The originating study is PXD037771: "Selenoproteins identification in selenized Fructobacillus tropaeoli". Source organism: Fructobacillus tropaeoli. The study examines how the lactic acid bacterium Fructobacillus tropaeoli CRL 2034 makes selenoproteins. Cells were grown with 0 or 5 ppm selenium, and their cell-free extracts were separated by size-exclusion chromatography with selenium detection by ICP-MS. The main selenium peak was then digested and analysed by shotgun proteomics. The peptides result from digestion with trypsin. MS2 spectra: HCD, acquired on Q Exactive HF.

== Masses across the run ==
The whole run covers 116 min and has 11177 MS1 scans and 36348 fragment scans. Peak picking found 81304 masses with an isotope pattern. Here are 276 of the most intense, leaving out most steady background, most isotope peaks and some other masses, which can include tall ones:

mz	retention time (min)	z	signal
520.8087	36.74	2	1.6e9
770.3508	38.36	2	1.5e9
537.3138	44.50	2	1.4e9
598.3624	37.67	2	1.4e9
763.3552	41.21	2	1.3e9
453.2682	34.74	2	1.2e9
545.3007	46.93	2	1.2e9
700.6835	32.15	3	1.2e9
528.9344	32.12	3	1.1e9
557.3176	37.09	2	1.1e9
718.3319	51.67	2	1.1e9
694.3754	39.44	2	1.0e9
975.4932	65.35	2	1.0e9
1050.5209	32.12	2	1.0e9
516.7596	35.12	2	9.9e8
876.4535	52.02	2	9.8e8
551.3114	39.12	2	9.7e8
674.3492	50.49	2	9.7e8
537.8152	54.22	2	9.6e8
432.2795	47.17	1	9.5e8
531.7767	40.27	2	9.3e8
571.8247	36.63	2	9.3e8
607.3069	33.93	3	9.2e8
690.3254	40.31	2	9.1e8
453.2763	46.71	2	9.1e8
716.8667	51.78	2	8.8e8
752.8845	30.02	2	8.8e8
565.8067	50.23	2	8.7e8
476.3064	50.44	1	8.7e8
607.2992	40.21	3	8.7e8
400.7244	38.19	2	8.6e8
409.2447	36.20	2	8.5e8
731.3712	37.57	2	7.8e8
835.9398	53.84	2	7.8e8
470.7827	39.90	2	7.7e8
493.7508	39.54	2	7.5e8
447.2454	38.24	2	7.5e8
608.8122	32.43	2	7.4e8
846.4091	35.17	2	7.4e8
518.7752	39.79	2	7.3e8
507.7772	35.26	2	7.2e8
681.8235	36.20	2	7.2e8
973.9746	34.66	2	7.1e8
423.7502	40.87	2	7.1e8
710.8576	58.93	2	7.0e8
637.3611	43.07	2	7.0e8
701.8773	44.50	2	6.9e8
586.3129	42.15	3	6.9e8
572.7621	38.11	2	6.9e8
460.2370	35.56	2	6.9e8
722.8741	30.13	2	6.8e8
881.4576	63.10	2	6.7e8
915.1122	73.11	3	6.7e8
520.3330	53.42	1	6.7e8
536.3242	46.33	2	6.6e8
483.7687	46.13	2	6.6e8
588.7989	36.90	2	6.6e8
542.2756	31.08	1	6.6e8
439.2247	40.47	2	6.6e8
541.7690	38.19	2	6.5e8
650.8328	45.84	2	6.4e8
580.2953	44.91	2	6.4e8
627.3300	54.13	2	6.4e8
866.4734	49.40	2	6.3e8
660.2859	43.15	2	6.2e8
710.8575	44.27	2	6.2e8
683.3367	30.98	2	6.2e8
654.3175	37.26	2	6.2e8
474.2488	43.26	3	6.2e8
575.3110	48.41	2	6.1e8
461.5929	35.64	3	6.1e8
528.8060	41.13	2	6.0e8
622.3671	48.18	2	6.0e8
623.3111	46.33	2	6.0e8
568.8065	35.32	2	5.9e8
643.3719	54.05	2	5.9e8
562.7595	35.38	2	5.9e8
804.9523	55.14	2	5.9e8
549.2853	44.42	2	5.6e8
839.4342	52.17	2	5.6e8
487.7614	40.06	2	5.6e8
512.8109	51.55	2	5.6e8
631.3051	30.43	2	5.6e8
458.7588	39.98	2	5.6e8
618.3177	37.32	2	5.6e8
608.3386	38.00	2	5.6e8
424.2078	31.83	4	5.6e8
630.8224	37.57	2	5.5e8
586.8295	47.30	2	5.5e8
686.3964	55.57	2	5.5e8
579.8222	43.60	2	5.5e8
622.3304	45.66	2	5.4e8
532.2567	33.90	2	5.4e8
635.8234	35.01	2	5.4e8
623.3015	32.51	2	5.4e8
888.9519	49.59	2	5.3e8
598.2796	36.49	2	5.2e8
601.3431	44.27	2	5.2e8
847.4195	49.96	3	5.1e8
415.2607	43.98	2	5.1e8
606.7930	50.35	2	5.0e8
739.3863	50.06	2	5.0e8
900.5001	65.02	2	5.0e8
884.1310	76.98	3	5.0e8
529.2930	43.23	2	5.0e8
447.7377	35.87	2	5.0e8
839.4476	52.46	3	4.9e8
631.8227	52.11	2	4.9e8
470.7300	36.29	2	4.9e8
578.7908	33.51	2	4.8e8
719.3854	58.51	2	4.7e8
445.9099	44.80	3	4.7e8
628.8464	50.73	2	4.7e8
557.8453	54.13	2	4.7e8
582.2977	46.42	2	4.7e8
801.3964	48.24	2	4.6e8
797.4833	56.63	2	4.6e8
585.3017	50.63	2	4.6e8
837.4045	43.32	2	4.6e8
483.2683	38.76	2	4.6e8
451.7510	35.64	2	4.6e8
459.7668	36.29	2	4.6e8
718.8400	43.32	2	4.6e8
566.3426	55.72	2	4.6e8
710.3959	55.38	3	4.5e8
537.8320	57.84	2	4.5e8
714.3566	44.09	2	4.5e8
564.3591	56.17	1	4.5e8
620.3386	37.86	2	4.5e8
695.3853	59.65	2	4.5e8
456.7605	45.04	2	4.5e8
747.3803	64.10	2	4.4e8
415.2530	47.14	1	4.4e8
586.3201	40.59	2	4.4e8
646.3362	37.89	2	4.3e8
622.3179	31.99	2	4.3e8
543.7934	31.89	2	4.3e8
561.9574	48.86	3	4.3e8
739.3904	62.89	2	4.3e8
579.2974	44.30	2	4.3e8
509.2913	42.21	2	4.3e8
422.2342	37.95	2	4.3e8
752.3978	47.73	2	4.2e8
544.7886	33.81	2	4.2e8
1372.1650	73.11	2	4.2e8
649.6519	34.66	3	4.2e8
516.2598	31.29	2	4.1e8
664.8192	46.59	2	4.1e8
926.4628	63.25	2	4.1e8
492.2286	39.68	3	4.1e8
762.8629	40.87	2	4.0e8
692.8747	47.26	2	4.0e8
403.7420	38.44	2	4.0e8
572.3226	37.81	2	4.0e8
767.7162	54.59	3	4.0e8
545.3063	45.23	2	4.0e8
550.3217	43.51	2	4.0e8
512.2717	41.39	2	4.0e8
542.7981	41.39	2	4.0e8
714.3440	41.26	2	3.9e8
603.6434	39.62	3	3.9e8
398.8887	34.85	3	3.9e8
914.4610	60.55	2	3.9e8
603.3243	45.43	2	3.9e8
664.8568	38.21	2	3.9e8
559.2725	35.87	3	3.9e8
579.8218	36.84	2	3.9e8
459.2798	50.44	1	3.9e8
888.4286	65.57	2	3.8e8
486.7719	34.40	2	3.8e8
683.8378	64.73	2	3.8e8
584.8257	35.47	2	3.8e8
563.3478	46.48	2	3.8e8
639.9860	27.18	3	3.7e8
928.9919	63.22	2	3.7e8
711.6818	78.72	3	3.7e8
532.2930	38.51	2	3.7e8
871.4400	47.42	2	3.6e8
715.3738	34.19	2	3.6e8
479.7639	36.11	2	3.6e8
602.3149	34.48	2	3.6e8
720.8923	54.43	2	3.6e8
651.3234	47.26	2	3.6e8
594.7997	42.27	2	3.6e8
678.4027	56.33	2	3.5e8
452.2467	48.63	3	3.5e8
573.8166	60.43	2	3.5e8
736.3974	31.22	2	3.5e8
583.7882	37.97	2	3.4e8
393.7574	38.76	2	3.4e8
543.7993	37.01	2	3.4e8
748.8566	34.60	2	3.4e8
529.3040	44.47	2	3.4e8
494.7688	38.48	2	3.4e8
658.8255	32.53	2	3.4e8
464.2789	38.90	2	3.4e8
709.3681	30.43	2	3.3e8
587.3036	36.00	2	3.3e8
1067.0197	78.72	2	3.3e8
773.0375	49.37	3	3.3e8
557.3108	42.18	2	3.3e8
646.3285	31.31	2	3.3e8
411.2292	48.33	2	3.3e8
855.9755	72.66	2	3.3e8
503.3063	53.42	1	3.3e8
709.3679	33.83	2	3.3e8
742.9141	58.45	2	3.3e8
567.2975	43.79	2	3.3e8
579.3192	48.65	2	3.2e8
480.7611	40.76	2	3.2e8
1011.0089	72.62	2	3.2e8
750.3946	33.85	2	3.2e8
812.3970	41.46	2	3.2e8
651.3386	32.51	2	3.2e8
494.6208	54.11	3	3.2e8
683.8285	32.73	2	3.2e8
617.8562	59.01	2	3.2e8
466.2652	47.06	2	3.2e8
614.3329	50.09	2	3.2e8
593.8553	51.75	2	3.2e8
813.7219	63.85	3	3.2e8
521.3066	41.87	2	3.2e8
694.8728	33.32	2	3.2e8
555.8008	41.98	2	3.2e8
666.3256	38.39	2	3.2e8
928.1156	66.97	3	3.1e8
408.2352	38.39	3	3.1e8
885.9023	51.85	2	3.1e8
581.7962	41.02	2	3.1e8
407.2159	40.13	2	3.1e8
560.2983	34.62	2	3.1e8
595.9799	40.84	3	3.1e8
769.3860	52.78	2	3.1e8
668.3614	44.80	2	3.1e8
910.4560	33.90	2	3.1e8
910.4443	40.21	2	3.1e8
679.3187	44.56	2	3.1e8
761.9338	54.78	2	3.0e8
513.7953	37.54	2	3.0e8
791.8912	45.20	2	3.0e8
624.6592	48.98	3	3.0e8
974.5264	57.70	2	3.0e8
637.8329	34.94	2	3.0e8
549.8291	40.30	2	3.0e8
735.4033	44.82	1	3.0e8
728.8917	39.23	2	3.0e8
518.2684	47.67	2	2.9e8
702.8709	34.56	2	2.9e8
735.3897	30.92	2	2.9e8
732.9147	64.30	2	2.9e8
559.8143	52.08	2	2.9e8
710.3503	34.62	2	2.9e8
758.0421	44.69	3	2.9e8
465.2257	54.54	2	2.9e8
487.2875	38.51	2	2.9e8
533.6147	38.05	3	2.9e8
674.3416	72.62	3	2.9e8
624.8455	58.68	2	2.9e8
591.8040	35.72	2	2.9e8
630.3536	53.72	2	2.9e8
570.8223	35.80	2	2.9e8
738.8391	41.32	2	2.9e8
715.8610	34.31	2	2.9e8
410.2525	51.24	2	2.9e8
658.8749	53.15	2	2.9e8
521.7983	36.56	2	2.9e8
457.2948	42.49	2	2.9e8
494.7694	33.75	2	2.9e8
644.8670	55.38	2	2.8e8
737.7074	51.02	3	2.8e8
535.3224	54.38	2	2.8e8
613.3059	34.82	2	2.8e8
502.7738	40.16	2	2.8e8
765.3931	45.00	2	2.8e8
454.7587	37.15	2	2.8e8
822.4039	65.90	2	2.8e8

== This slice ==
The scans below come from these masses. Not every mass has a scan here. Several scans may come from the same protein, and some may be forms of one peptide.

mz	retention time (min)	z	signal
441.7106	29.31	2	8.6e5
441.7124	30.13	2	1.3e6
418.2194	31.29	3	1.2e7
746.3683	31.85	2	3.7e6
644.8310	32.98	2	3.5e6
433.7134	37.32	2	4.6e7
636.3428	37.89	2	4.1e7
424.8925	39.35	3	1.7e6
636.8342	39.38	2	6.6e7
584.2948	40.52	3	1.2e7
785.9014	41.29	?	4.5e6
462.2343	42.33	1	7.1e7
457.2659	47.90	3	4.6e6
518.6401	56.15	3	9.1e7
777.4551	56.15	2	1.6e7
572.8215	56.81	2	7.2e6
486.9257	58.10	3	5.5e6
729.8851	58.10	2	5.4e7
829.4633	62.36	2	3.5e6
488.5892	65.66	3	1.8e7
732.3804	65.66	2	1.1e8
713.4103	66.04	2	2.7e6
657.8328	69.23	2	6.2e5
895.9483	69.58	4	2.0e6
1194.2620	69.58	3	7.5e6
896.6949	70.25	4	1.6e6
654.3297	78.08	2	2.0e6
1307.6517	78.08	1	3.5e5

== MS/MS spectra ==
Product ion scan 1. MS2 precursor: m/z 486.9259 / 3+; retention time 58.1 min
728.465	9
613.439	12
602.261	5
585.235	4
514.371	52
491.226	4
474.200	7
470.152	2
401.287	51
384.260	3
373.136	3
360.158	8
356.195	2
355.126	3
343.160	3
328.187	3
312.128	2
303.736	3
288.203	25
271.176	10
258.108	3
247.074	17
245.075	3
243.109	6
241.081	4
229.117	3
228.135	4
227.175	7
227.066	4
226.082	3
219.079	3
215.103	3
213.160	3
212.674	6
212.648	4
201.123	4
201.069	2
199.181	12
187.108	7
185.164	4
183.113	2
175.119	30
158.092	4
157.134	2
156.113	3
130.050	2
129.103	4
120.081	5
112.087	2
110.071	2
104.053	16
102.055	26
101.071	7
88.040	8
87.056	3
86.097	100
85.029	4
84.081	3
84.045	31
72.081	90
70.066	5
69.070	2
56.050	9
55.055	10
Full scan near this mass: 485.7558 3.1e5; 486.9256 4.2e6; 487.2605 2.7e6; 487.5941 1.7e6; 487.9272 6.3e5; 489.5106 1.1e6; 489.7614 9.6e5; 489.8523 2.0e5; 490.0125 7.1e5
Plausible peptides:
- MDLNQEDVLILR, almost certain, 99%
Interpreted peaks: imm(V) 72.081 | imm(E-H2O) 84.045 | imm(L/I) 86.097 | imm(N) 87.056 | imm(D) 88.040 | imm(Q) 101.071 | imm(E) 102.055 | imm(M) 104.053 | imm(R-NH3) 112.087 | y(1)-NH3 158.092 | y(1) 175.119 | VL-CO internal 185.164 | DV-CO internal 187.108 | LI-CO internal 199.181 | DL-CO internal 201.123 | VL internal 213.160 | DV internal 215.103 | a(2) 219.079 | ED-H2O internal 227.066 | LI internal 227.175 | LN internal 228.135 | DL internal 229.117 | NQ internal 243.109 | ED internal 245.075 | b(2) 247.074 | QE internal 258.108 | y(2)-NH3 271.176 | y(2) 288.203 | DVL internal 328.187 | DLN internal 343.160 | QED-H2O internal 355.126 | LNQ internal 356.195 | b(3) 360.158 | QED internal 373.136 | y(3)-NH3 384.260 | y(3) 401.287 | b(4) 474.200 | y(4) 514.371 | b(5)-NH3 585.235 | b(5) 602.261 | y(5) 613.439 | y(6) 728.465

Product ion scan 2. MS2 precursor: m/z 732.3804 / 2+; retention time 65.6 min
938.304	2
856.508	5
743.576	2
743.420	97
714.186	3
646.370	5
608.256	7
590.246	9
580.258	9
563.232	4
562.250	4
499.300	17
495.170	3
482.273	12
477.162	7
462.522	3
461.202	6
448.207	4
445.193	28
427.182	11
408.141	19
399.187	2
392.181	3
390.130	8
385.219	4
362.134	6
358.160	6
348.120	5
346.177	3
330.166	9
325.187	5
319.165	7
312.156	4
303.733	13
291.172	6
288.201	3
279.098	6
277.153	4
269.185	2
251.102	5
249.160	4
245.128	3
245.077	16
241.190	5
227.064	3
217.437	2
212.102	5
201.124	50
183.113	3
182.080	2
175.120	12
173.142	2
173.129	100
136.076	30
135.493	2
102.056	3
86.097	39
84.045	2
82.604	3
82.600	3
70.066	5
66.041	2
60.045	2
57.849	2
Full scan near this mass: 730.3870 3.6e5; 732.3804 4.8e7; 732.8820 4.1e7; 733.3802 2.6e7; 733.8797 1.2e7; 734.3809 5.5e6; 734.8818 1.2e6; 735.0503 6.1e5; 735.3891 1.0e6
Plausible peptides:
- SIEDYIPFPNLR, almost certain, 99%
Interpreted peaks: a(1) 60.045 | imm(P) 70.066 | imm(E-H2O) 84.045 | imm(L/I) 86.097 | imm(E) 102.056 | imm(Y) 136.076 | a(2) 173.129 | y(1) 175.120 | b(2)-H2O 183.113 | b(2) 201.124 | PN internal 212.102 | ED internal 245.077 | PF internal 245.128 | YI-CO internal 249.160 | DY-CO internal 251.102 | YI internal 277.153 | DY internal 279.098 | y(2) 288.201 | b(3)-H2O 312.156 | PNL internal 325.187 | b(3) 330.166 | IED internal 358.160 | y(3)-NH3 385.219 | EDY-H2O internal 390.130 | DYI internal 392.181 | EDY internal 408.141 | b(4)-H2O 427.182 | b(4) 445.193 | y(4)-NH3 482.273 | y(4) 499.300 | a(5) 580.258 | b(5)-H2O 590.246 | b(5) 608.256 | y(5) 646.370 | y(6) 743.420 | y(7) 856.508

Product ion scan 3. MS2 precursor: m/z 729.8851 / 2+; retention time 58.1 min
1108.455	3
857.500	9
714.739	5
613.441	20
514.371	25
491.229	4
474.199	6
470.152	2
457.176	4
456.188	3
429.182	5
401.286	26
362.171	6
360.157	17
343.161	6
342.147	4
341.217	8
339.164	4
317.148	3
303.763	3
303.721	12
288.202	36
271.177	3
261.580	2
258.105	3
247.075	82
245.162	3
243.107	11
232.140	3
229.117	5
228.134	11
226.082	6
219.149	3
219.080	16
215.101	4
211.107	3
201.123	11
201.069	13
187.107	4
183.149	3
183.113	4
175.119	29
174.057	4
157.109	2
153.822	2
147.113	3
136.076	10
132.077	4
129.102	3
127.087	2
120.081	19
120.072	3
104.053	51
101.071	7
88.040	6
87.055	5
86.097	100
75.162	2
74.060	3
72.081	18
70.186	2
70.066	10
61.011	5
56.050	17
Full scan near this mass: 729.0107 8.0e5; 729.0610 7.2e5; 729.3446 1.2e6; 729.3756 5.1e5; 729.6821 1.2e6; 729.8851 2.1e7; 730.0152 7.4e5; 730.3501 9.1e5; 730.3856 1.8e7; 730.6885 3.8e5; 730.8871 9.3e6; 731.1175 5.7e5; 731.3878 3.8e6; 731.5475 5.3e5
The same neutral mass as scan 1, in a different charge state and at about the same time. Shared peaks include that scan's b(2), b(3), b(4), y(1), y(2), y(3), y(4) and y(5).
Plausible peptides:
- MDLNQEDVLILR, almost certain, 99%
Interpreted peaks: imm(V) 72.081 | imm(L/I) 86.097 | imm(N) 87.055 | imm(D) 88.040 | imm(Q) 101.071 | imm(M) 104.053 | y(1)-H2O 157.109 | y(1) 175.119 | DV-CO internal 187.107 | DL-CO internal 201.123 | DV internal 215.101 | a(2) 219.080 | LN internal 228.134 | DL internal 229.117 | NQ internal 243.107 | b(2) 247.075 | QE internal 258.105 | y(2)-NH3 271.177 | y(2) 288.202 | b(3)-H2O 342.147 | DLN internal 343.161 | b(3) 360.157 | y(3) 401.286 | b(4)-H2O 456.188 | b(4)-NH3 457.176 | b(4) 474.199 | y(4) 514.371 | y(5) 613.441 | y(7) 857.500

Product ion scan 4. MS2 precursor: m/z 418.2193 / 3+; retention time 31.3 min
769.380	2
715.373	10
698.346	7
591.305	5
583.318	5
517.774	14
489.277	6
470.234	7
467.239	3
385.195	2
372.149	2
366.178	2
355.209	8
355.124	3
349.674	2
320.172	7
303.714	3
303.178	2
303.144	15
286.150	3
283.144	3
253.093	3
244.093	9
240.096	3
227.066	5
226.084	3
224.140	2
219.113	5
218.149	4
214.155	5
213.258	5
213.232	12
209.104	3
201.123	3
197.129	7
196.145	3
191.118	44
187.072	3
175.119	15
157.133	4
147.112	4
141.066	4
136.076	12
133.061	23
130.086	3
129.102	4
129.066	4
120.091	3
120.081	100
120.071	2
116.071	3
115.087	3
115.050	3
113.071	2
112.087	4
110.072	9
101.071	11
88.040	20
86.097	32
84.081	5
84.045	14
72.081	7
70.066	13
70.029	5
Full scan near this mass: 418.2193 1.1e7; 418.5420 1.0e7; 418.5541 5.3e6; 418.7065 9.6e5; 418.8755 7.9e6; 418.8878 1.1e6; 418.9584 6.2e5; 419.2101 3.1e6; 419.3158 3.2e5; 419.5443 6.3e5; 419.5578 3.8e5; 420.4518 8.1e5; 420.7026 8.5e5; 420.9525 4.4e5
Plausible peptides:
- AFYRPESVQR, almost certain, 99%
Interpreted peaks: imm(P) 70.066 | imm(V) 72.081 | imm(E-H2O) 84.045 | imm(Q) 101.071 | imm(R-NH3) 112.087 | imm(F) 120.081 | imm(Y) 136.076 | y(1) 175.119 | a(2) 191.118 | b(2) 219.113 | y(2)-NH3 286.150 | y(2) 303.178 | YR internal 320.172 | y(6)-NH3²⁺ 349.674 | FYR internal 467.239 | y(4) 489.277 | y(8)²⁺ 517.774 | y(9)²⁺ 591.305 | y(6)-NH3 698.346 | y(6) 715.373
Probably mixed in: DQQLADLDHAK [z=3] - y(1) 147.112 | y(2) 218.149 | b(2) 244.093 | y(3) 355.209 | b(3) 372.149 | y(4) 470.234 | y(5) 583.318 | y(7) 769.380

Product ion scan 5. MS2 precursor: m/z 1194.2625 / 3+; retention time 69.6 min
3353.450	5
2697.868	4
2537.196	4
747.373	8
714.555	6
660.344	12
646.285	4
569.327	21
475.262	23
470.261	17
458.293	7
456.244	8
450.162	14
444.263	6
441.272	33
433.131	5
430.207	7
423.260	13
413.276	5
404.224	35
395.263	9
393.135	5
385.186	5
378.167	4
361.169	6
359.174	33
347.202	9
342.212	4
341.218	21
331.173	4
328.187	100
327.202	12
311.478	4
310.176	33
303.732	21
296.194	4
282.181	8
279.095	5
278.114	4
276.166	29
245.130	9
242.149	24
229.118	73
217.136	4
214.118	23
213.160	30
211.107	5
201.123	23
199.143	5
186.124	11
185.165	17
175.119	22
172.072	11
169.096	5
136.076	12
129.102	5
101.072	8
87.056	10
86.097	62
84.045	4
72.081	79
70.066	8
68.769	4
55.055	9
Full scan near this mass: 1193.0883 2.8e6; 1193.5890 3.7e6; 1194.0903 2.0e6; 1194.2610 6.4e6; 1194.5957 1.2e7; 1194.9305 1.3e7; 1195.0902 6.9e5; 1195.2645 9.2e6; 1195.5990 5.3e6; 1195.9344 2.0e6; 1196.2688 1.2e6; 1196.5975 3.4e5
Plausible peptides:
- EVVLQPFNATDTLGNYDVLVNVNGGGFSGQAGATR, highly likely, 90%
Interpreted peaks: imm(P) 70.066 | imm(V) 72.081 | imm(E-H2O) 84.045 | imm(L/I) 86.097 | imm(N) 87.056 | imm(Q) 101.072 | imm(Y) 136.076 | GN internal 172.072 | y(1) 175.119 | VL-CO internal 185.165 | VN-CO internal 186.124 | VV internal 199.143 | a(2) 201.123 | b(2)-H2O 211.107 | VL internal 213.160 | VN internal 214.118 | PF-CO internal 217.136 | b(2) 229.118 | LQ internal 242.149 | PF internal 245.130 | y(2) 276.166 | NY internal 278.114 | YD internal 279.095 | b(3)-H2O 310.176 | LVN internal 327.202 | b(3) 328.187 | VLQ internal 341.218 | y(3) 347.202 | PFN internal 359.174 | YDV internal 378.167 | y(4) 404.224 | a(4) 413.276 | b(4)-H2O 423.260 | PFNA internal 430.207 | b(4) 441.272 | GNYD internal 450.162 | y(5) 475.262 | b(5) 569.327 | PFNATD internal 646.285 | y(7) 660.344 | y(8) 747.373

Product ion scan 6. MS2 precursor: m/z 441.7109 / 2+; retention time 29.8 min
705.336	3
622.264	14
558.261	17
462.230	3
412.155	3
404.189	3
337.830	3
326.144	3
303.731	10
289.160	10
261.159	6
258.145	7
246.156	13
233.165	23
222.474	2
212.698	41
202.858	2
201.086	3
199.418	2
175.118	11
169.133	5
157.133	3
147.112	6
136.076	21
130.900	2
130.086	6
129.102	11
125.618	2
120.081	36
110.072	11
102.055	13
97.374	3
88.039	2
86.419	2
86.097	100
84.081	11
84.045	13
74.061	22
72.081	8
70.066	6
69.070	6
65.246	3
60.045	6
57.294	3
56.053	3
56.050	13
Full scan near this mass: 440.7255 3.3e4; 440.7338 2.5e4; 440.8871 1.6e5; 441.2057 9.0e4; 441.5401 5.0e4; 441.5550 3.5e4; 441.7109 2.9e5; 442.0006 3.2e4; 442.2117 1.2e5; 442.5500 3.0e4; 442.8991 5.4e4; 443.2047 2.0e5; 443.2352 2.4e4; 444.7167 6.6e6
Plausible peptides:
- IFAM[Oxidation]DNR, almost certain, 98%
Interpreted peaks: imm(L/I) 86.097 | imm(D) 88.039 | imm(F) 120.081 | y(1) 175.118 | a(2) 233.165 | b(2) 261.159 | y(2) 289.160 | y(3) 404.189 | y(5)-CH4SO 558.261 | y(5) 622.264

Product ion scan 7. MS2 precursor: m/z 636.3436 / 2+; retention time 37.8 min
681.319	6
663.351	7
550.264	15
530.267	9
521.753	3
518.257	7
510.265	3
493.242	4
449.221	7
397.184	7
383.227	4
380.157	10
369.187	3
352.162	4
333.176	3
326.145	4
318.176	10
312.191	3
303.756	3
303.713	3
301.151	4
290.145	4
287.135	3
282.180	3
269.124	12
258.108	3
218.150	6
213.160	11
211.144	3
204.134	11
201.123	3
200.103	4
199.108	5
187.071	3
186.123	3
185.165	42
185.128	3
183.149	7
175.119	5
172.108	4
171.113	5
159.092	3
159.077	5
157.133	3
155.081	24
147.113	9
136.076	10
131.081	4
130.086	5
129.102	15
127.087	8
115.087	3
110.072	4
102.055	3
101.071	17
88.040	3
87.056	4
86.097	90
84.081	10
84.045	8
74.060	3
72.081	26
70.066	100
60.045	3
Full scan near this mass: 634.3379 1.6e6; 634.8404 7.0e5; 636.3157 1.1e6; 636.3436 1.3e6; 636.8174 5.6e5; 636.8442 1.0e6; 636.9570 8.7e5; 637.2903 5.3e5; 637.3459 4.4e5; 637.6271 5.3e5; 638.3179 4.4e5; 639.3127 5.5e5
Plausible peptides:
- LVPGNGAITMNGK, almost certain, 99%
Interpreted peaks: imm(P) 70.066 | imm(V) 72.081 | imm(T) 74.060 | imm(K-NH3) 84.081 | imm(L/I) 86.097 | imm(N) 87.056 | PG-CO internal 127.087 | y(1)-H2O 129.102 | y(1)-NH3 130.086 | y(1) 147.113 | PG internal 155.081 | AI-CO internal 157.133 | AI internal 185.128 | a(2) 185.165 | y(2)-H2O 186.123 | y(2) 204.134 | b(2) 213.160 | PGN internal 269.124 | y(3)-NH3 301.151 | y(3) 318.176 | PGNG internal 326.145 | PGNGA internal 397.184 | y(4) 449.221 | PGNGAI internal 510.265 | y(11)-NH3²⁺ 521.753 | y(11)²⁺ 530.267 | y(5) 550.264 | y(6) 663.351

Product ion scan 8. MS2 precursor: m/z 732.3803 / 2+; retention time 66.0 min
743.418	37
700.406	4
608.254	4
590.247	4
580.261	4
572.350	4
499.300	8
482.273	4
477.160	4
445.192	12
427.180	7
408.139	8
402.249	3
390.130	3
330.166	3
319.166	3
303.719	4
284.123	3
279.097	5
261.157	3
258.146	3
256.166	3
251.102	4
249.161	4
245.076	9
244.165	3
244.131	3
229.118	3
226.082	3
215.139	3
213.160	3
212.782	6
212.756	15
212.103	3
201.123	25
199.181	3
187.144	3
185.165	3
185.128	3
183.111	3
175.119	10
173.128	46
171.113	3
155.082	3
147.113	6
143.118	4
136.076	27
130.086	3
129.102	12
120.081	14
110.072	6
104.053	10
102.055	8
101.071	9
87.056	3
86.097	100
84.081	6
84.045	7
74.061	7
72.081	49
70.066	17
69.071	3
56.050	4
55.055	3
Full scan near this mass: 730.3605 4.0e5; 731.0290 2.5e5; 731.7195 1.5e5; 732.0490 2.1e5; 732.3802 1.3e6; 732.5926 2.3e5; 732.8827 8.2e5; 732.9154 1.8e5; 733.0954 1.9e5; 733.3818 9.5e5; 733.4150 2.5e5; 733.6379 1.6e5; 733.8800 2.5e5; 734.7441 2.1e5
The same precursor as scan 2 and at about the same time. The peaks in common include that scan's b(2), b(3), b(4), b(5), y(1), y(4) and y(6).
Plausible peptides:
- SIEDYIPFPNLR, almost certain, 99%
Interpreted peaks: imm(P) 70.066 | imm(E-H2O) 84.045 | imm(L/I) 86.097 | imm(N) 87.056 | imm(E) 102.055 | imm(F) 120.081 | imm(Y) 136.076 | a(2) 173.128 | y(1) 175.119 | b(2)-H2O 183.111 | b(2) 201.123 | PN internal 212.103 | ED internal 245.076 | DY-CO internal 251.102 | DY internal 279.097 | b(3) 330.166 | EDY-H2O internal 390.130 | y(3) 402.249 | EDY internal 408.139 | b(4)-H2O 427.180 | b(4) 445.192 | y(4)-NH3 482.273 | y(4) 499.300 | a(5) 580.261 | b(5)-H2O 590.247 | b(5) 608.254 | y(6) 743.418

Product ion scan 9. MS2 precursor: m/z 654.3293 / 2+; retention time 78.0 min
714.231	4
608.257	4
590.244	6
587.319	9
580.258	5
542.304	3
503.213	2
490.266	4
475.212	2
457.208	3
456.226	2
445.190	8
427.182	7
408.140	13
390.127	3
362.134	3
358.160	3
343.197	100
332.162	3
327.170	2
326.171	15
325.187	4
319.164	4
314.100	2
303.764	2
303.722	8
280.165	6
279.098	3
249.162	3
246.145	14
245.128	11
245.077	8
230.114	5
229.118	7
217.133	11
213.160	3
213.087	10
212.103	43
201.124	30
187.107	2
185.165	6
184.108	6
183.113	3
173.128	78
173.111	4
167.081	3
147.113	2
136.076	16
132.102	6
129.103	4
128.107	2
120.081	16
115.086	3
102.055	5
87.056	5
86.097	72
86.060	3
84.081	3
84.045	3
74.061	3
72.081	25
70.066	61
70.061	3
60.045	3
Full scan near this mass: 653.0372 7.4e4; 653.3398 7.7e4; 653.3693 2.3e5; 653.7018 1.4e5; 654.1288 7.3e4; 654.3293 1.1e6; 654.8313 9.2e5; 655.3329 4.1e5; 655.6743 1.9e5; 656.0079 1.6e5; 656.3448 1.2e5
Compared with scan 8, this peptide measures about 156.10 Da lighter. Shared peaks include scan 8's b(2), b(4) and b(5). Shifted by that mass: that scan's y(3) to 246.145 (y(2) here), y(4) to 343.197 (y(3) here), y(6) to 587.319 (y(5) here).
Plausible peptides:
- SIEDYIPFPNL, almost certain, 99%
Interpreted peaks: a(1) 60.045 | imm(P) 70.066 | imm(E-H2O) 84.045 | imm(L/I) 86.097 | imm(N) 87.056 | imm(E) 102.055 | imm(F) 120.081 | y(1) 132.102 | imm(Y) 136.076 | a(2) 173.128 | b(2)-H2O 183.113 | PN-CO internal 184.108 | b(2) 201.124 | PN internal 212.103 | PF-CO internal 217.133 | y(2)-NH3 229.118 | ED internal 245.077 | PF internal 245.128 | y(2) 246.145 | DY internal 279.098 | y(3)-H2O 325.187 | y(3)-NH3 326.171 | y(3) 343.197 | IED internal 358.160 | EDY-H2O internal 390.127 | EDY internal 408.140 | b(4)-H2O 427.182 | b(4) 445.190 | PFPN internal 456.226 | y(4) 490.266 | a(5) 580.258 | y(5) 587.319 | b(5)-H2O 590.244 | b(5) 608.257

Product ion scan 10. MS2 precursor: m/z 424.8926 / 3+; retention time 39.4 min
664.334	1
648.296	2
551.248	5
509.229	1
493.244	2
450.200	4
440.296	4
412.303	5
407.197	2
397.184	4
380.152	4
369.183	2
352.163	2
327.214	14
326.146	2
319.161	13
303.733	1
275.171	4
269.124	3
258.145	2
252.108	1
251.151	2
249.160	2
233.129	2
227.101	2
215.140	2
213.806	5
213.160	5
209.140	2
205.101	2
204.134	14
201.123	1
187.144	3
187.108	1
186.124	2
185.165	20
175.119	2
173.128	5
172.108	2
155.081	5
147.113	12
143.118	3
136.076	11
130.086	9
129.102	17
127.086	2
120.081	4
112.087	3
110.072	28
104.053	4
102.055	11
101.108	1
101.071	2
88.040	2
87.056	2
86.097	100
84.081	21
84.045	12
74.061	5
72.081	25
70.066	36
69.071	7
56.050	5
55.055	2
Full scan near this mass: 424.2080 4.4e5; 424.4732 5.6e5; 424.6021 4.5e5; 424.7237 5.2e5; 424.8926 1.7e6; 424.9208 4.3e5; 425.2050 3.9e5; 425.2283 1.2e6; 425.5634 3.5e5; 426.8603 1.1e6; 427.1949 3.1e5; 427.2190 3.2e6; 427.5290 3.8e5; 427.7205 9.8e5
Relative to scan 7, this peptide measures about 0.98 Da heavier. Shared peaks include scan 7's b(2), y(1) and y(2). Moved by the same mass: that scan's y(3) to 319.161, y(4) to 450.200, y(5) to 551.248, y(6) to 664.334.
Plausible peptides:
- LVPGNGAITMN[Deamidated]GK, almost certain, 99%
Interpreted peaks: imm(P) 70.066 | imm(V) 72.081 | y(1)²⁺ 74.061 | imm(K-NH3) 84.081 | imm(L/I) 86.097 | imm(N) 87.056 | imm(K) 101.108 | imm(M) 104.053 | PG-CO internal 127.086 | y(1)-H2O 129.102 | y(1)-NH3 130.086 | y(1) 147.113 | PG internal 155.081 | a(2) 185.165 | y(2)-H2O 186.124 | y(2)-NH3 187.108 | IT-CO internal 187.144 | y(2) 204.134 | b(2) 213.160 | IT internal 215.140 | PGN internal 269.124 | y(3) 319.161 | PGNG internal 326.146 | PGNGA internal 397.184 | y(4) 450.200 | y(5) 551.248 | y(6) 664.334

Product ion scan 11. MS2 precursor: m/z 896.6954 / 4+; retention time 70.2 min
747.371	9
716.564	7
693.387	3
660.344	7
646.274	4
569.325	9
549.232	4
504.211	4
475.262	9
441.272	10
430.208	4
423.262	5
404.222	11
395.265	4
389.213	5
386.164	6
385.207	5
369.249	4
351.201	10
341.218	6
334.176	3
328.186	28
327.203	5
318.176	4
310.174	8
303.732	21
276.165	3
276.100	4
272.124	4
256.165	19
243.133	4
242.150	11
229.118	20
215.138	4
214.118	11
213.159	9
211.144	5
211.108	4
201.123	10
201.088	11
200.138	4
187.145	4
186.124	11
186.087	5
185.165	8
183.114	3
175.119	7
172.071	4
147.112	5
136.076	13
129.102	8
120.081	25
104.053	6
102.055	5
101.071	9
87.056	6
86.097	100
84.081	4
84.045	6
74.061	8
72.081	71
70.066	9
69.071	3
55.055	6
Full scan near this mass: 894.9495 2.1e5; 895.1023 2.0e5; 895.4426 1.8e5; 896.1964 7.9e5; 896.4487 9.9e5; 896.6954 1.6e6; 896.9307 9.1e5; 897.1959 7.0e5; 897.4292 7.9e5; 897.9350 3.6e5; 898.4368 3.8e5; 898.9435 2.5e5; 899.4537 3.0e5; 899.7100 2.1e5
Plausible peptides:
- EVVLQPFNATDTLGNYDVLVNVN[Deamidated]GGGFSGQAGATR via the M+2 peak, about even, 50%
- EVVLQPFNATDTLGNYDVLVN[Deamidated]VNGGGFSGQAGATR via the M+2 peak, less likely, 15%
- EVVLQPFN[Deamidated]ATDTLGNYDVLVNVNGGGFSGQAGATR via the M+2 peak, less likely, 10%
- EVVLQPFNATDTLGN[Deamidated]YDVLVNVNGGGFSGQAGATR via the M+2 peak, less likely, 10%
Interpreted peaks, assuming the first: imm(P) 70.066 | imm(V) 72.081 | imm(T) 74.061 | imm(E-H2O) 84.045 | imm(L/I) 86.097 | imm(N) 87.056 | imm(Q) 101.071 | a(1) 102.055 | imm(F) 120.081 | imm(Y) 136.076 | GN internal 172.071 | y(1) 175.119 | VL-CO internal 185.165 | NA internal 186.087 | VN-CO internal 186.124 | TL-CO internal 187.145 | a(2) 201.123 | b(2)-H2O 211.108 | VL internal 213.159 | VN internal 214.118 | TL internal 215.138 | b(2) 229.118 | LQ internal 242.150 | VN[Deamidated]G internal 272.124 | y(2) 276.165 | b(3)-H2O 310.174 | LVN internal 327.203 | b(3) 328.186 | VLQ internal 341.218 | NVN[Deamidated]G internal 386.164 | y(4) 404.222 | b(4)-H2O 423.262 | PFNA internal 430.208 | b(4) 441.272 | y(5) 475.262 | b(5) 569.325 | y(7) 660.344 | y(8) 747.371

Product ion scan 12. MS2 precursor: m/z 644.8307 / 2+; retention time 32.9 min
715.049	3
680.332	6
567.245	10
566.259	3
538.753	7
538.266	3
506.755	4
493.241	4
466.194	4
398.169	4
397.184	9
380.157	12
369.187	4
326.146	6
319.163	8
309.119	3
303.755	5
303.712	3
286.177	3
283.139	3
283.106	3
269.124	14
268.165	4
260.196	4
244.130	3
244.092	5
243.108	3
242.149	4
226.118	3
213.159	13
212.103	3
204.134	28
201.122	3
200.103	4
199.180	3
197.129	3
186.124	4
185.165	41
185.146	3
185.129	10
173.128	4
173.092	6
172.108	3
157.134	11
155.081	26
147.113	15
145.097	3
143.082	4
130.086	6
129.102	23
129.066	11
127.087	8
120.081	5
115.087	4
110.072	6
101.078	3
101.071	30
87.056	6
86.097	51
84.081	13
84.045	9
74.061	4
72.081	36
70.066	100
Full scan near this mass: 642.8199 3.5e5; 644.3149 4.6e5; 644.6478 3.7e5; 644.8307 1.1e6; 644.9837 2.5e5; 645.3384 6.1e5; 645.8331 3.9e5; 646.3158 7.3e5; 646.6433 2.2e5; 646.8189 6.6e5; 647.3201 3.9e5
Compared with scan 10, the neutral mass is about 15.99 Da heavier. The peaks in common include that scan's b(2), y(1), y(2) and y(3). Moved by the same mass: scan 10's y(4) to 466.194, y(5) to 567.245, y(6) to 680.332.
Plausible peptides:
- LVPGNGAITM[Oxidation]N[Deamidated]GK, almost certain, 99%
Interpreted peaks: imm(P) 70.066 | imm(V) 72.081 | imm(T) 74.061 | imm(K-NH3) 84.081 | imm(L/I) 86.097 | imm(N) 87.056 | GA-CO internal 101.071 | PG-CO internal 127.087 | GA internal 129.066 | y(1)-H2O 129.102 | y(1)-NH3 130.086 | y(1) 147.113 | PG internal 155.081 | AI-CO internal 157.134 | AI internal 185.129 | a(2) 185.165 | y(2)-H2O 186.124 | VP internal 197.129 | y(2) 204.134 | b(2) 213.159 | GAI internal 242.149 | NGA internal 243.108 | AIT-H2O internal 268.165 | PGN internal 269.124 | AIT internal 286.177 | y(3) 319.163 | PGNG internal 326.146 | PGNGA internal 397.184 | y(4) 466.194 | y(11)-CH4SO²⁺ 506.755 | y(11)²⁺ 538.753 | y(5) 567.245 | y(6) 680.332

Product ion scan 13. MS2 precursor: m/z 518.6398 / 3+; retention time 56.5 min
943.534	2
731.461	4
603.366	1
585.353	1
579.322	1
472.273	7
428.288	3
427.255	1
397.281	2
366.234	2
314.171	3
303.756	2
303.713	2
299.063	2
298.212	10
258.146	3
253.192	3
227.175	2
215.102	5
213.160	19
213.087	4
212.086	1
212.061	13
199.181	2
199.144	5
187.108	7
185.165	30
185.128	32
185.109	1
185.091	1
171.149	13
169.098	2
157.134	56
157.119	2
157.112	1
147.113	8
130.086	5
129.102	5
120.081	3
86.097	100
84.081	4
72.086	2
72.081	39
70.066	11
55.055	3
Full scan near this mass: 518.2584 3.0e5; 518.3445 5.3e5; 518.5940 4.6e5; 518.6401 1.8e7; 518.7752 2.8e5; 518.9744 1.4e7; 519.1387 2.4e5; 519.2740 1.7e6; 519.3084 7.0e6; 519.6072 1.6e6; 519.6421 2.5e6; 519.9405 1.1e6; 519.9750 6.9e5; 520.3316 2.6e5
Plausible peptides:
- ALLVVDPDFRPALK, almost certain, 99%
Interpreted peaks: imm(P) 70.066 | imm(V) 72.081 | imm(K-NH3) 84.081 | imm(L/I) 86.097 | imm(F) 120.081 | y(1)-H2O 129.102 | y(1)-NH3 130.086 | y(1) 147.113 | a(2) 157.134 | PA internal 169.098 | VV-CO internal 171.149 | DP-CO internal 185.091 | b(2) 185.128 | LV-CO internal 185.165 | VD-CO internal 187.108 | VV internal 199.144 | LL-CO internal 199.181 | DP internal 213.087 | LV internal 213.160 | VD internal 215.102 | LL internal 227.175 | b(3) 298.212 | VVD internal 314.171 | y(6)²⁺ 366.234 | b(4) 397.281 | LVVD internal 427.255 | y(4) 428.288 | y(8)²⁺ 472.273 | y(10)²⁺ 579.322 | y(6) 731.461 | y(8) 943.534

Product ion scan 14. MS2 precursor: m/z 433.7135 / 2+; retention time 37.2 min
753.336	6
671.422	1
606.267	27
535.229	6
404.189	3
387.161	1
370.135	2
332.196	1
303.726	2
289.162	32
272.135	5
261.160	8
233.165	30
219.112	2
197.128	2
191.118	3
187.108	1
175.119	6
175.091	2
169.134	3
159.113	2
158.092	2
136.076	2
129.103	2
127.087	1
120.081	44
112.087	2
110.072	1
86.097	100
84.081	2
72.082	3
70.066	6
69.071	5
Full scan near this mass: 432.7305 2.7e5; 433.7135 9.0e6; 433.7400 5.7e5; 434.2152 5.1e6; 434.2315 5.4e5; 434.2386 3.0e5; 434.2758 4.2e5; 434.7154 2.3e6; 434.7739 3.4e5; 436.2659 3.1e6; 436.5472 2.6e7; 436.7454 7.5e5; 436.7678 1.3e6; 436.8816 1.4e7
Relative to scan 6, this peptide measures about 15.99 Da lighter. The peaks in common include scan 6's b(2), y(1), y(2) and y(3). Moved by the same mass: scan 6's y(5) to 606.267.
Plausible peptides:
- IFAMDNR, almost certain, 99%
Interpreted peaks: imm(L/I) 86.097 | imm(R-NH3) 112.087 | imm(F) 120.081 | y(1)-NH3 158.092 | y(1) 175.119 | FA-CO internal 191.118 | FA internal 219.112 | a(2) 233.165 | b(2) 261.160 | y(2)-NH3 272.135 | y(2) 289.162 | b(3) 332.196 | y(3)-NH3 387.161 | y(3) 404.189 | y(4) 535.229 | y(5) 606.267 | y(6) 753.336

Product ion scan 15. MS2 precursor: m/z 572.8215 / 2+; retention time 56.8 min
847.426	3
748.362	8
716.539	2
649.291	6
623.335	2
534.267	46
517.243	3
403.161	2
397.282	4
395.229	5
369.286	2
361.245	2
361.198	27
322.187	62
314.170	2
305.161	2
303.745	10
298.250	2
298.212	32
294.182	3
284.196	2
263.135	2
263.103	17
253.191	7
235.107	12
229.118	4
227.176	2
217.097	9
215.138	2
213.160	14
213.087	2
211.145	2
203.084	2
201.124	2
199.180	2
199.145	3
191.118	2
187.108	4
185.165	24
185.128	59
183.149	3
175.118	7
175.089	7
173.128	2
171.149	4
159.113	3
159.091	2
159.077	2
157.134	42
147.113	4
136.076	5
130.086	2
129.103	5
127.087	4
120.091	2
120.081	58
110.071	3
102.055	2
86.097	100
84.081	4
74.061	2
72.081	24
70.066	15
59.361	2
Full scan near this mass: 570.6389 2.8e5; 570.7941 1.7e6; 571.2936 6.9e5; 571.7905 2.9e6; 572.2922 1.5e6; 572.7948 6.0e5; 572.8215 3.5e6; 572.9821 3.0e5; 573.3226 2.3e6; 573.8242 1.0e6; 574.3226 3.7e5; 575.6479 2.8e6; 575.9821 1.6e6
Compared with scan 13, the neutral mass is about 409.27 Da lighter. Shared peaks include that scan's b(2), b(3) and b(4). Moved by the same mass: that scan's y(6) to 322.187 (y(2) here), y(8) to 534.267 (y(4) here).
Plausible peptides:
- ALLVVDPDFR, almost certain, 99%
Interpreted peaks: imm(P) 70.066 | imm(V) 72.081 | imm(L/I) 86.097 | imm(F) 120.081 | a(2) 157.134 | VV-CO internal 171.149 | y(1) 175.118 | b(2) 185.128 | LV-CO internal 185.165 | VV internal 199.145 | LL-CO internal 199.180 | DP internal 213.087 | LV internal 213.160 | LL internal 227.176 | DF-CO internal 235.107 | DF internal 263.103 | b(3) 298.212 | y(2)-NH3 305.161 | VVD internal 314.170 | y(2) 322.187 | a(4) 369.286 | b(4) 397.282 | y(4)-NH3 517.243 | y(4) 534.267 | y(5) 649.291 | y(6) 748.362 | y(7) 847.426

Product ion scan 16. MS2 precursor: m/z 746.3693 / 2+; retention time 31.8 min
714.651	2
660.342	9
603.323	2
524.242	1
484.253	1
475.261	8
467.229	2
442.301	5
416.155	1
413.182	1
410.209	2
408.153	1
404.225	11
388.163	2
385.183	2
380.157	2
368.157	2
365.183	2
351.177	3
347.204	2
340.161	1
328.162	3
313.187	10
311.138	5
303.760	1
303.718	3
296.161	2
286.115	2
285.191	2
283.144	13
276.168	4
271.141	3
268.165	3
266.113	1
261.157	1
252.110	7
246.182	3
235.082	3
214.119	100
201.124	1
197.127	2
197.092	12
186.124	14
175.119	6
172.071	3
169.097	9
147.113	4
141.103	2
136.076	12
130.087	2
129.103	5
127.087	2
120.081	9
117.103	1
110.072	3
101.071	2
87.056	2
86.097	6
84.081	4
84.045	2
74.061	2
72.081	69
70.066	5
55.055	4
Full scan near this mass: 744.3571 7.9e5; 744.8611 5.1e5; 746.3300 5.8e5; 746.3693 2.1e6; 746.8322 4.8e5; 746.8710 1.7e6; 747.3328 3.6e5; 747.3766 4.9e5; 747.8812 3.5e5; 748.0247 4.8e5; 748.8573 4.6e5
Relative to scan 5, the neutral mass is about 2089.04 Da lighter. The peaks in common include that scan's y(1), y(2), y(3), y(4), y(5) and y(7).
Plausible peptides:
- VNVNGGGFSGQAGATR, almost certain, 99%
Interpreted peaks: imm(V) 72.081 | imm(T) 74.061 | imm(Q-NH3) 84.045 | imm(N) 87.056 | imm(Q) 101.071 | imm(F) 120.081 | NG internal 172.071 | y(1) 175.119 | a(2) 186.124 | b(2)-NH3 197.092 | b(2) 214.119 | VNG internal 271.141 | y(2) 276.168 | a(3) 285.191 | NGGG internal 286.115 | b(3)-NH3 296.161 | b(3) 313.187 | NVN internal 328.162 | y(3) 347.204 | y(8)-H2O²⁺ 365.183 | NVNG internal 385.183 | y(4) 404.225 | b(4)-NH3 410.209 | b(5)-NH3 467.229 | y(5) 475.261 | b(5) 484.253 | b(6)-NH3 524.242 | y(6) 603.323 | y(7) 660.342

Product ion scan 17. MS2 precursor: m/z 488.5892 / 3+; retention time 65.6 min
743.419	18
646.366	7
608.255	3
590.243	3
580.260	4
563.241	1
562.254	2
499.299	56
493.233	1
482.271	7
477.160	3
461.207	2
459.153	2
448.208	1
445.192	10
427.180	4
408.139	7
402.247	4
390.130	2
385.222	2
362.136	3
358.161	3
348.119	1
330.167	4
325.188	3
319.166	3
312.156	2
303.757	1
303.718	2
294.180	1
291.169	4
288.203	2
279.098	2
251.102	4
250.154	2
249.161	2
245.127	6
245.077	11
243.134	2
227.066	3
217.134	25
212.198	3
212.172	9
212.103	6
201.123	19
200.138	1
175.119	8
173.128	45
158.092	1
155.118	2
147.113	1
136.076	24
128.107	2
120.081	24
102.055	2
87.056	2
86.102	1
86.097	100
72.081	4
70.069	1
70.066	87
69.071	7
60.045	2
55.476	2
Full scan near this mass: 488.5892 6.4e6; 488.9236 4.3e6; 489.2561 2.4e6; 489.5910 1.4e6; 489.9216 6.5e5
The same neutral mass as scan 8, at another charge and at about the same time. The peaks in common include that scan's b(2), b(3), b(4), b(5), y(1), y(3), y(4) and y(6).
Plausible peptides:
- SIEDYIPFPNLR, almost certain, 99%
Interpreted peaks: a(1) 60.045 | imm(P) 70.066 | imm(L/I) 86.097 | imm(N) 87.056 | imm(E) 102.055 | imm(F) 120.081 | imm(Y) 136.076 | y(1)-NH3 158.092 | a(2) 173.128 | y(1) 175.119 | b(2) 201.123 | PN internal 212.103 | PF-CO internal 217.134 | ED-H2O internal 227.066 | IE internal 243.134 | ED internal 245.077 | PF internal 245.127 | y(4)²⁺ 250.154 | DY-CO internal 251.102 | DY internal 279.098 | y(2) 288.203 | b(3)-H2O 312.156 | PNL internal 325.188 | b(3) 330.167 | IED internal 358.161 | y(3)-NH3 385.222 | EDY-H2O internal 390.130 | y(3) 402.247 | EDY internal 408.139 | b(4)-H2O 427.180 | b(4) 445.192 | y(4)-NH3 482.271 | y(4) 499.299 | a(5) 580.260 | b(5)-H2O 590.243 | b(5) 608.255 | y(5) 646.366 | y(6) 743.419

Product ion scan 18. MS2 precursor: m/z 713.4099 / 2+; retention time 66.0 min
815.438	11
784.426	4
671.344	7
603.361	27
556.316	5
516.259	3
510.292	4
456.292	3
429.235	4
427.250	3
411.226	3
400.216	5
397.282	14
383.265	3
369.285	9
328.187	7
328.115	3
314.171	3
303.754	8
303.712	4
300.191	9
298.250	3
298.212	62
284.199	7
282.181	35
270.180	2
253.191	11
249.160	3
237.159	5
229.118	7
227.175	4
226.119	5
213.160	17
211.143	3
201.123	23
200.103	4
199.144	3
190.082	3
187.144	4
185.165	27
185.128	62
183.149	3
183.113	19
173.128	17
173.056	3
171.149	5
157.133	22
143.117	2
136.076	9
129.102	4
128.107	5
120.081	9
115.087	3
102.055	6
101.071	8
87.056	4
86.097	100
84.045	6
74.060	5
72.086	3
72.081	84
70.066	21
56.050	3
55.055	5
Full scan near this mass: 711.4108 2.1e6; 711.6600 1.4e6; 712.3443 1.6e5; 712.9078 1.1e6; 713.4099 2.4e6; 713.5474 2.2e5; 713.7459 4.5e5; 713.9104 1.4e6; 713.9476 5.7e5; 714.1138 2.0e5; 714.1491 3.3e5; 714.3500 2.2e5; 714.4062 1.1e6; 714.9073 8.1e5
Against scan 13, the neutral mass is about 128.09 Da lighter. Shared peaks include that scan's b(2), b(3) and b(4). Shifted by that mass: scan 13's y(4) to 300.191 (y(3) here), y(6) to 603.361 (y(5) here), y(8) to 815.438 (y(7) here).
Plausible peptides:
- ALLVVDPDFRPAL, almost certain, 99%
Interpreted peaks: imm(P) 70.066 | imm(V) 72.081 | imm(L/I) 86.097 | imm(F) 120.081 | a(2) 157.133 | VV-CO internal 171.149 | b(2) 185.128 | LV-CO internal 185.165 | VV internal 199.144 | LV internal 213.160 | LL internal 227.175 | y(3)-H2O 282.181 | b(3) 298.212 | y(3) 300.191 | VVD internal 314.171 | DPD internal 328.115 | a(4) 369.285 | b(4) 397.282 | VVDP internal 411.226 | y(4) 456.292 | PDFR internal 516.259 | y(5) 603.361 | y(7) 815.438

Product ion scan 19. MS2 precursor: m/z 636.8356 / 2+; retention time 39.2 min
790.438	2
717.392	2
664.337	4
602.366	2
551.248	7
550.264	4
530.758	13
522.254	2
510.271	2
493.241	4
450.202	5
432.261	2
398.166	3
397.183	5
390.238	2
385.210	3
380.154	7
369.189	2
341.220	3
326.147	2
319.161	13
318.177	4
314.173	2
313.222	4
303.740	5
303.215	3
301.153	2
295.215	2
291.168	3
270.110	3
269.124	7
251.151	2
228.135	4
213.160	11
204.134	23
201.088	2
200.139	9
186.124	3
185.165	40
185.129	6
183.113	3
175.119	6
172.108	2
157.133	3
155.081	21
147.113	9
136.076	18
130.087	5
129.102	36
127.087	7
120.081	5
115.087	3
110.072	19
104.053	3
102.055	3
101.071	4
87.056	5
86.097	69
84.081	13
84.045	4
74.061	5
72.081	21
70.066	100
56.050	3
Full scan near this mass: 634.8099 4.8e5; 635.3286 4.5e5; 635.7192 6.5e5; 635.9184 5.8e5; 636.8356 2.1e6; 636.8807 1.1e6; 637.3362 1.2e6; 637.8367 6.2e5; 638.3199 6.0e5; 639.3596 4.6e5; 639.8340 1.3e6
The same neutral mass as scan 10, at another charge and at about the same time. The peaks in common include scan 10's b(2), y(1), y(2), y(3), y(4), y(5) and y(6).
Plausible peptides:
- LVPGNGAITMN[Deamidated]GK, almost certain, 98%
Interpreted peaks: imm(P) 70.066 | imm(V) 72.081 | imm(T) 74.061 | imm(K-NH3) 84.081 | imm(L/I) 86.097 | imm(N) 87.056 | imm(M) 104.053 | PG-CO internal 127.087 | y(1)-H2O 129.102 | y(1)-NH3 130.087 | y(1) 147.113 | PG internal 155.081 | AI-CO internal 157.133 | AI internal 185.129 | a(2) 185.165 | y(2)-H2O 186.124 | y(2) 204.134 | b(2) 213.160 | PGN internal 269.124 | y(3)-H2O 301.153 | y(3) 319.161 | PGNG internal 326.147 | PGNGA internal 397.183 | y(4) 450.202 | y(11)²⁺ 530.758 | y(5) 551.248 | y(6) 664.337

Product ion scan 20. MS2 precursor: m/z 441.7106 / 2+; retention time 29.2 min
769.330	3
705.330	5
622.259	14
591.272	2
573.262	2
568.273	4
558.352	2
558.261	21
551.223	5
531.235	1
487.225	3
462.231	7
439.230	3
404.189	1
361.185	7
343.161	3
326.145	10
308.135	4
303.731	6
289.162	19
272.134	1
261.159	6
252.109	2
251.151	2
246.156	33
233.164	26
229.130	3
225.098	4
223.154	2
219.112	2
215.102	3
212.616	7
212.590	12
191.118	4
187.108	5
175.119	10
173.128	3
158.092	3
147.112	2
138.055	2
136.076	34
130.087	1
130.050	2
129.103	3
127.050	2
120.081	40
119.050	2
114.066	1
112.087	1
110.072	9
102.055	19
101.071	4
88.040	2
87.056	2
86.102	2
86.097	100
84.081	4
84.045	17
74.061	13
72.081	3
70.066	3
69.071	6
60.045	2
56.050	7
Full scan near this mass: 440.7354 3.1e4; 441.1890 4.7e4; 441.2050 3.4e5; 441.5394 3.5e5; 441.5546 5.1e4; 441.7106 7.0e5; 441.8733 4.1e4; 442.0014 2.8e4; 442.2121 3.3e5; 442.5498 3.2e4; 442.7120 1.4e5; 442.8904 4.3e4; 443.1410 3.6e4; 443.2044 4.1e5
The same precursor as scan 6. The peaks in common include that scan's b(2), y(1), y(2), y(3) and y(5).
Plausible peptides:
- IFAM[Oxidation]DNR, almost certain, 99%
Interpreted peaks: imm(L/I) 86.097 | imm(N) 87.056 | imm(D) 88.040 | imm(R-NH3) 112.087 | imm(F) 120.081 | y(1)-NH3 158.092 | y(1) 175.119 | FA-CO internal 191.118 | FA internal 219.112 | a(2) 233.164 | b(2) 261.159 | y(2)-NH3 272.134 | y(2) 289.162 | y(3) 404.189 | y(4)-CH4SO 487.225 | y(4) 551.223 | y(5)-CH4SO 558.261 | y(5) 622.259 | y(6)-CH4SO 705.330 | y(6) 769.330

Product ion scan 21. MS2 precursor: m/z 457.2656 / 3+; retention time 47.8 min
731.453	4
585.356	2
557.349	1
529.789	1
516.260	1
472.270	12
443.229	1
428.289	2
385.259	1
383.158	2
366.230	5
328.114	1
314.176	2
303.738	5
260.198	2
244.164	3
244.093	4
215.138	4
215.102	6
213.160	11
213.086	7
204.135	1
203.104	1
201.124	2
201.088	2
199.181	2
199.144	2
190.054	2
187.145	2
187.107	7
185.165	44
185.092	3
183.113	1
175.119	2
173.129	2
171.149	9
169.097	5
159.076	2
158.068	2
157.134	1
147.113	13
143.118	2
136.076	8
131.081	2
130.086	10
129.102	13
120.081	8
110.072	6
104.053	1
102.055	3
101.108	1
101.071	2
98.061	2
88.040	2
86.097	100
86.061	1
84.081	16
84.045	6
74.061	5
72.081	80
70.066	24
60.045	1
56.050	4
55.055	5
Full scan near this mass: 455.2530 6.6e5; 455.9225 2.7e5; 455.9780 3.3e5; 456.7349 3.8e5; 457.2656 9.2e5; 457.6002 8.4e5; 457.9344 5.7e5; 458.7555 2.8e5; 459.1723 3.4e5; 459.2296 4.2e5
Compared with scan 13, this peptide measures about 184.12 Da lighter. Recurring here: scan 13's y(1), y(4), y(6), y(6)²⁺ and y(8)²⁺. Moved by the same mass: that scan's b(4) to 213.160 (b(2) here).
Plausible peptides:
- LVVDPDFRPALK, almost certain, 98%
Interpreted peaks: imm(P) 70.066 | imm(V) 72.081 | y(1)²⁺ 74.061 | imm(K-NH3) 84.081 | imm(L/I) 86.097 | imm(D) 88.040 | imm(K) 101.108 | imm(F) 120.081 | y(1)-H2O 129.102 | y(1)-NH3 130.086 | y(1) 147.113 | PA internal 169.097 | VV-CO internal 171.149 | DP-CO internal 185.092 | a(2) 185.165 | VD-CO internal 187.107 | VV internal 199.144 | DP internal 213.086 | b(2) 213.160 | VD internal 215.102 | y(2) 260.198 | DPD internal 328.114 | y(6)²⁺ 366.230 | y(4) 428.289 | y(8)²⁺ 472.270 | y(9)²⁺ 529.789 | y(6) 731.453

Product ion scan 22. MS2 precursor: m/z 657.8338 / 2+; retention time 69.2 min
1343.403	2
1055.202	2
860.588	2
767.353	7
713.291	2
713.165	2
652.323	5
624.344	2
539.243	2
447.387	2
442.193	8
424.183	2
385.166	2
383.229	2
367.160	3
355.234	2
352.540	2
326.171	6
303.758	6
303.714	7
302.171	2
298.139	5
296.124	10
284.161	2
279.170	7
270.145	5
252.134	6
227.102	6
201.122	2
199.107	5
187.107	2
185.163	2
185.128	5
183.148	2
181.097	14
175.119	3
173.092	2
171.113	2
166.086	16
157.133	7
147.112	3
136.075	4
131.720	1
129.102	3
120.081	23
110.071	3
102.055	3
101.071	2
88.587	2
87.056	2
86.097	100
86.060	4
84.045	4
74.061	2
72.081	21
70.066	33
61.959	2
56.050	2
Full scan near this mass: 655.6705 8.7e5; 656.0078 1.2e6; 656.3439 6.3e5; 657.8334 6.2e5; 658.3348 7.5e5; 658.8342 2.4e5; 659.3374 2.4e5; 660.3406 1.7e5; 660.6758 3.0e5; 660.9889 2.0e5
Plausible peptides:
- PEAGSPIDPTALF, almost certain, 98%
Interpreted peaks: imm(P) 70.066 | imm(T) 74.061 | imm(E-H2O) 84.045 | imm(L/I) 86.097 | imm(E) 102.055 | imm(F) 120.081 | AL-CO internal 157.133 | y(1) 166.086 | TA internal 173.092 | AL internal 185.128 | a(2) 199.107 | b(2) 227.102 | a(3) 270.145 | y(2) 279.170 | b(3) 298.139 | PID internal 326.171 | PTAL internal 383.229 | b(5)-H2O 424.183 | b(5) 442.193 | b(6) 539.243 | b(7) 652.323 | b(8) 767.353

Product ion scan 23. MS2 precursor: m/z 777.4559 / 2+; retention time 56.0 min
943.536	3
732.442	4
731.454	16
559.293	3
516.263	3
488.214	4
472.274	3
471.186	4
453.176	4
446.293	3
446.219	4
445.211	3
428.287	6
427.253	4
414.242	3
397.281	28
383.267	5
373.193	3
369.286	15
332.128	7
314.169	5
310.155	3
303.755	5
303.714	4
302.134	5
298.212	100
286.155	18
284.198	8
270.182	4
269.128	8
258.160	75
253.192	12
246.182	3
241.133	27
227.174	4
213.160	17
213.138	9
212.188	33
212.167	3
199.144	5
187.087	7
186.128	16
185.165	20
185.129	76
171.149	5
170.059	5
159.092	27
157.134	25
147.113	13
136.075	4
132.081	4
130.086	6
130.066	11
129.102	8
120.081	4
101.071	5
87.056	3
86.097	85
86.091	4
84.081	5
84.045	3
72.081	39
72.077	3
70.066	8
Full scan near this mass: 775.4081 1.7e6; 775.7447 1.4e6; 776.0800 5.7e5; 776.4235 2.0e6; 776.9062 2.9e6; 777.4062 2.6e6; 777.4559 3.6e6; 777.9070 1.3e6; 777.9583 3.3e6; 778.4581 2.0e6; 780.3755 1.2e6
The same neutral mass as scan 13, in a different charge state and at about the same time. The peaks in common include that scan's b(2), b(3), b(4), y(1), y(4), y(6), y(8) and y(8)²⁺.
Plausible peptides:
- ALLVVDPDFRPALK, almost certain, 99%
Interpreted peaks: imm(P) 70.066 | imm(V) 72.081 | imm(K-NH3) 84.081 | imm(L/I) 86.097 | imm(F) 120.081 | y(1)-H2O 129.102 | y(1)-NH3 130.086 | y(1) 147.113 | a(2) 157.134 | VV-CO internal 171.149 | b(2) 185.129 | LV-CO internal 185.165 | VV internal 199.144 | LV internal 213.160 | LL internal 227.174 | b(3) 298.212 | VVD internal 314.169 | a(4) 369.286 | b(4) 397.281 | LVVD internal 427.253 | y(4) 428.287 | y(8)²⁺ 472.274 | y(6) 731.454 | y(8) 943.536

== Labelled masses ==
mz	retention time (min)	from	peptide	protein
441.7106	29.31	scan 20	IFAM[Oxidation]DNR	HD superfamily (YhaM) (A0ABN9YP78)
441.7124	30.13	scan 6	IFAM[Oxidation]DNR	HD superfamily (YhaM) (A0ABN9YP78)
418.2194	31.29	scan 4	AFYRPESVQR	HD superfamily (YhaM) (A0ABN9YP78)
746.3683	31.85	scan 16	VNVNGGGFSGQAGATR	rpsI
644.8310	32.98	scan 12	LVPGNGAITM[Oxidation]N[Deamidated]GK	rpsI
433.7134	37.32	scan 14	IFAMDNR	HD superfamily (YhaM) (A0ABN9YP78)
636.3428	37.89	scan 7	LVPGNGAITMNGK	rpsI
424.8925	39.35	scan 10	LVPGNGAITMN[Deamidated]GK	rpsI
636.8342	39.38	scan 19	LVPGNGAITMN[Deamidated]GK	rpsI
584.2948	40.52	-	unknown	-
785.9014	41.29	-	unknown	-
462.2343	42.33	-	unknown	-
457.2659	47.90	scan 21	LVVDPDFRPALK	rpsI
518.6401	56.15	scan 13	ALLVVDPDFRPALK	rpsI
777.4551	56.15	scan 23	ALLVVDPDFRPALK	rpsI
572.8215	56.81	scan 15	ALLVVDPDFR	rpsI
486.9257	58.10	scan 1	MDLNQEDVLILR	HD superfamily (YhaM) (A0ABN9YP78)
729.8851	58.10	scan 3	MDLNQEDVLILR	HD superfamily (YhaM) (A0ABN9YP78)
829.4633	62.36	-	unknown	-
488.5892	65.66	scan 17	SIEDYIPFPNLR	rpsI
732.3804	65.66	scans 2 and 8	SIEDYIPFPNLR	rpsI
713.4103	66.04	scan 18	ALLVVDPDFRPAL	rpsI
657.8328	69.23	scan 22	PEAGSPIDPTALF	HD superfamily (YhaM) (A0ABN9YP78)
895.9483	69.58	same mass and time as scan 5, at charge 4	EVVLQPFNATDTLGNYDVLVNVNGGGFSGQAGATR	rpsI
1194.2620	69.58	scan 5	EVVLQPFNATDTLGNYDVLVNVNGGGFSGQAGATR	rpsI
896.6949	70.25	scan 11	EVVLQPFNATDTLGNYDVLVNVN[Deamidated]GGGFSGQAGATR via the M+2 peak (uncertain)	rpsI
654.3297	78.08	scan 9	SIEDYIPFPNL	rpsI
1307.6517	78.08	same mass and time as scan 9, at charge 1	SIEDYIPFPNL	rpsI

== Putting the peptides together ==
- Scans 1, 3, 4, 6, 14, 20 and 22: 4 peptides of HD superfamily (YhaM) (R53137_KAKDMLNK_00578, A0ABN9YP78). These scans cover residues 235-246, 301-317 and 334-346 of its 346 residues.
- Scans 2, 5, 7, 8, 9, 10, 11, 12, 13, 15, 16, 17, 18, 19, 21 and 23: 9 peptides of Small ribosomal subunit protein uS9 (rpsI, A0A3F3HGJ4). These scans cover residues 22-81 and 87-100 of its 131 residues.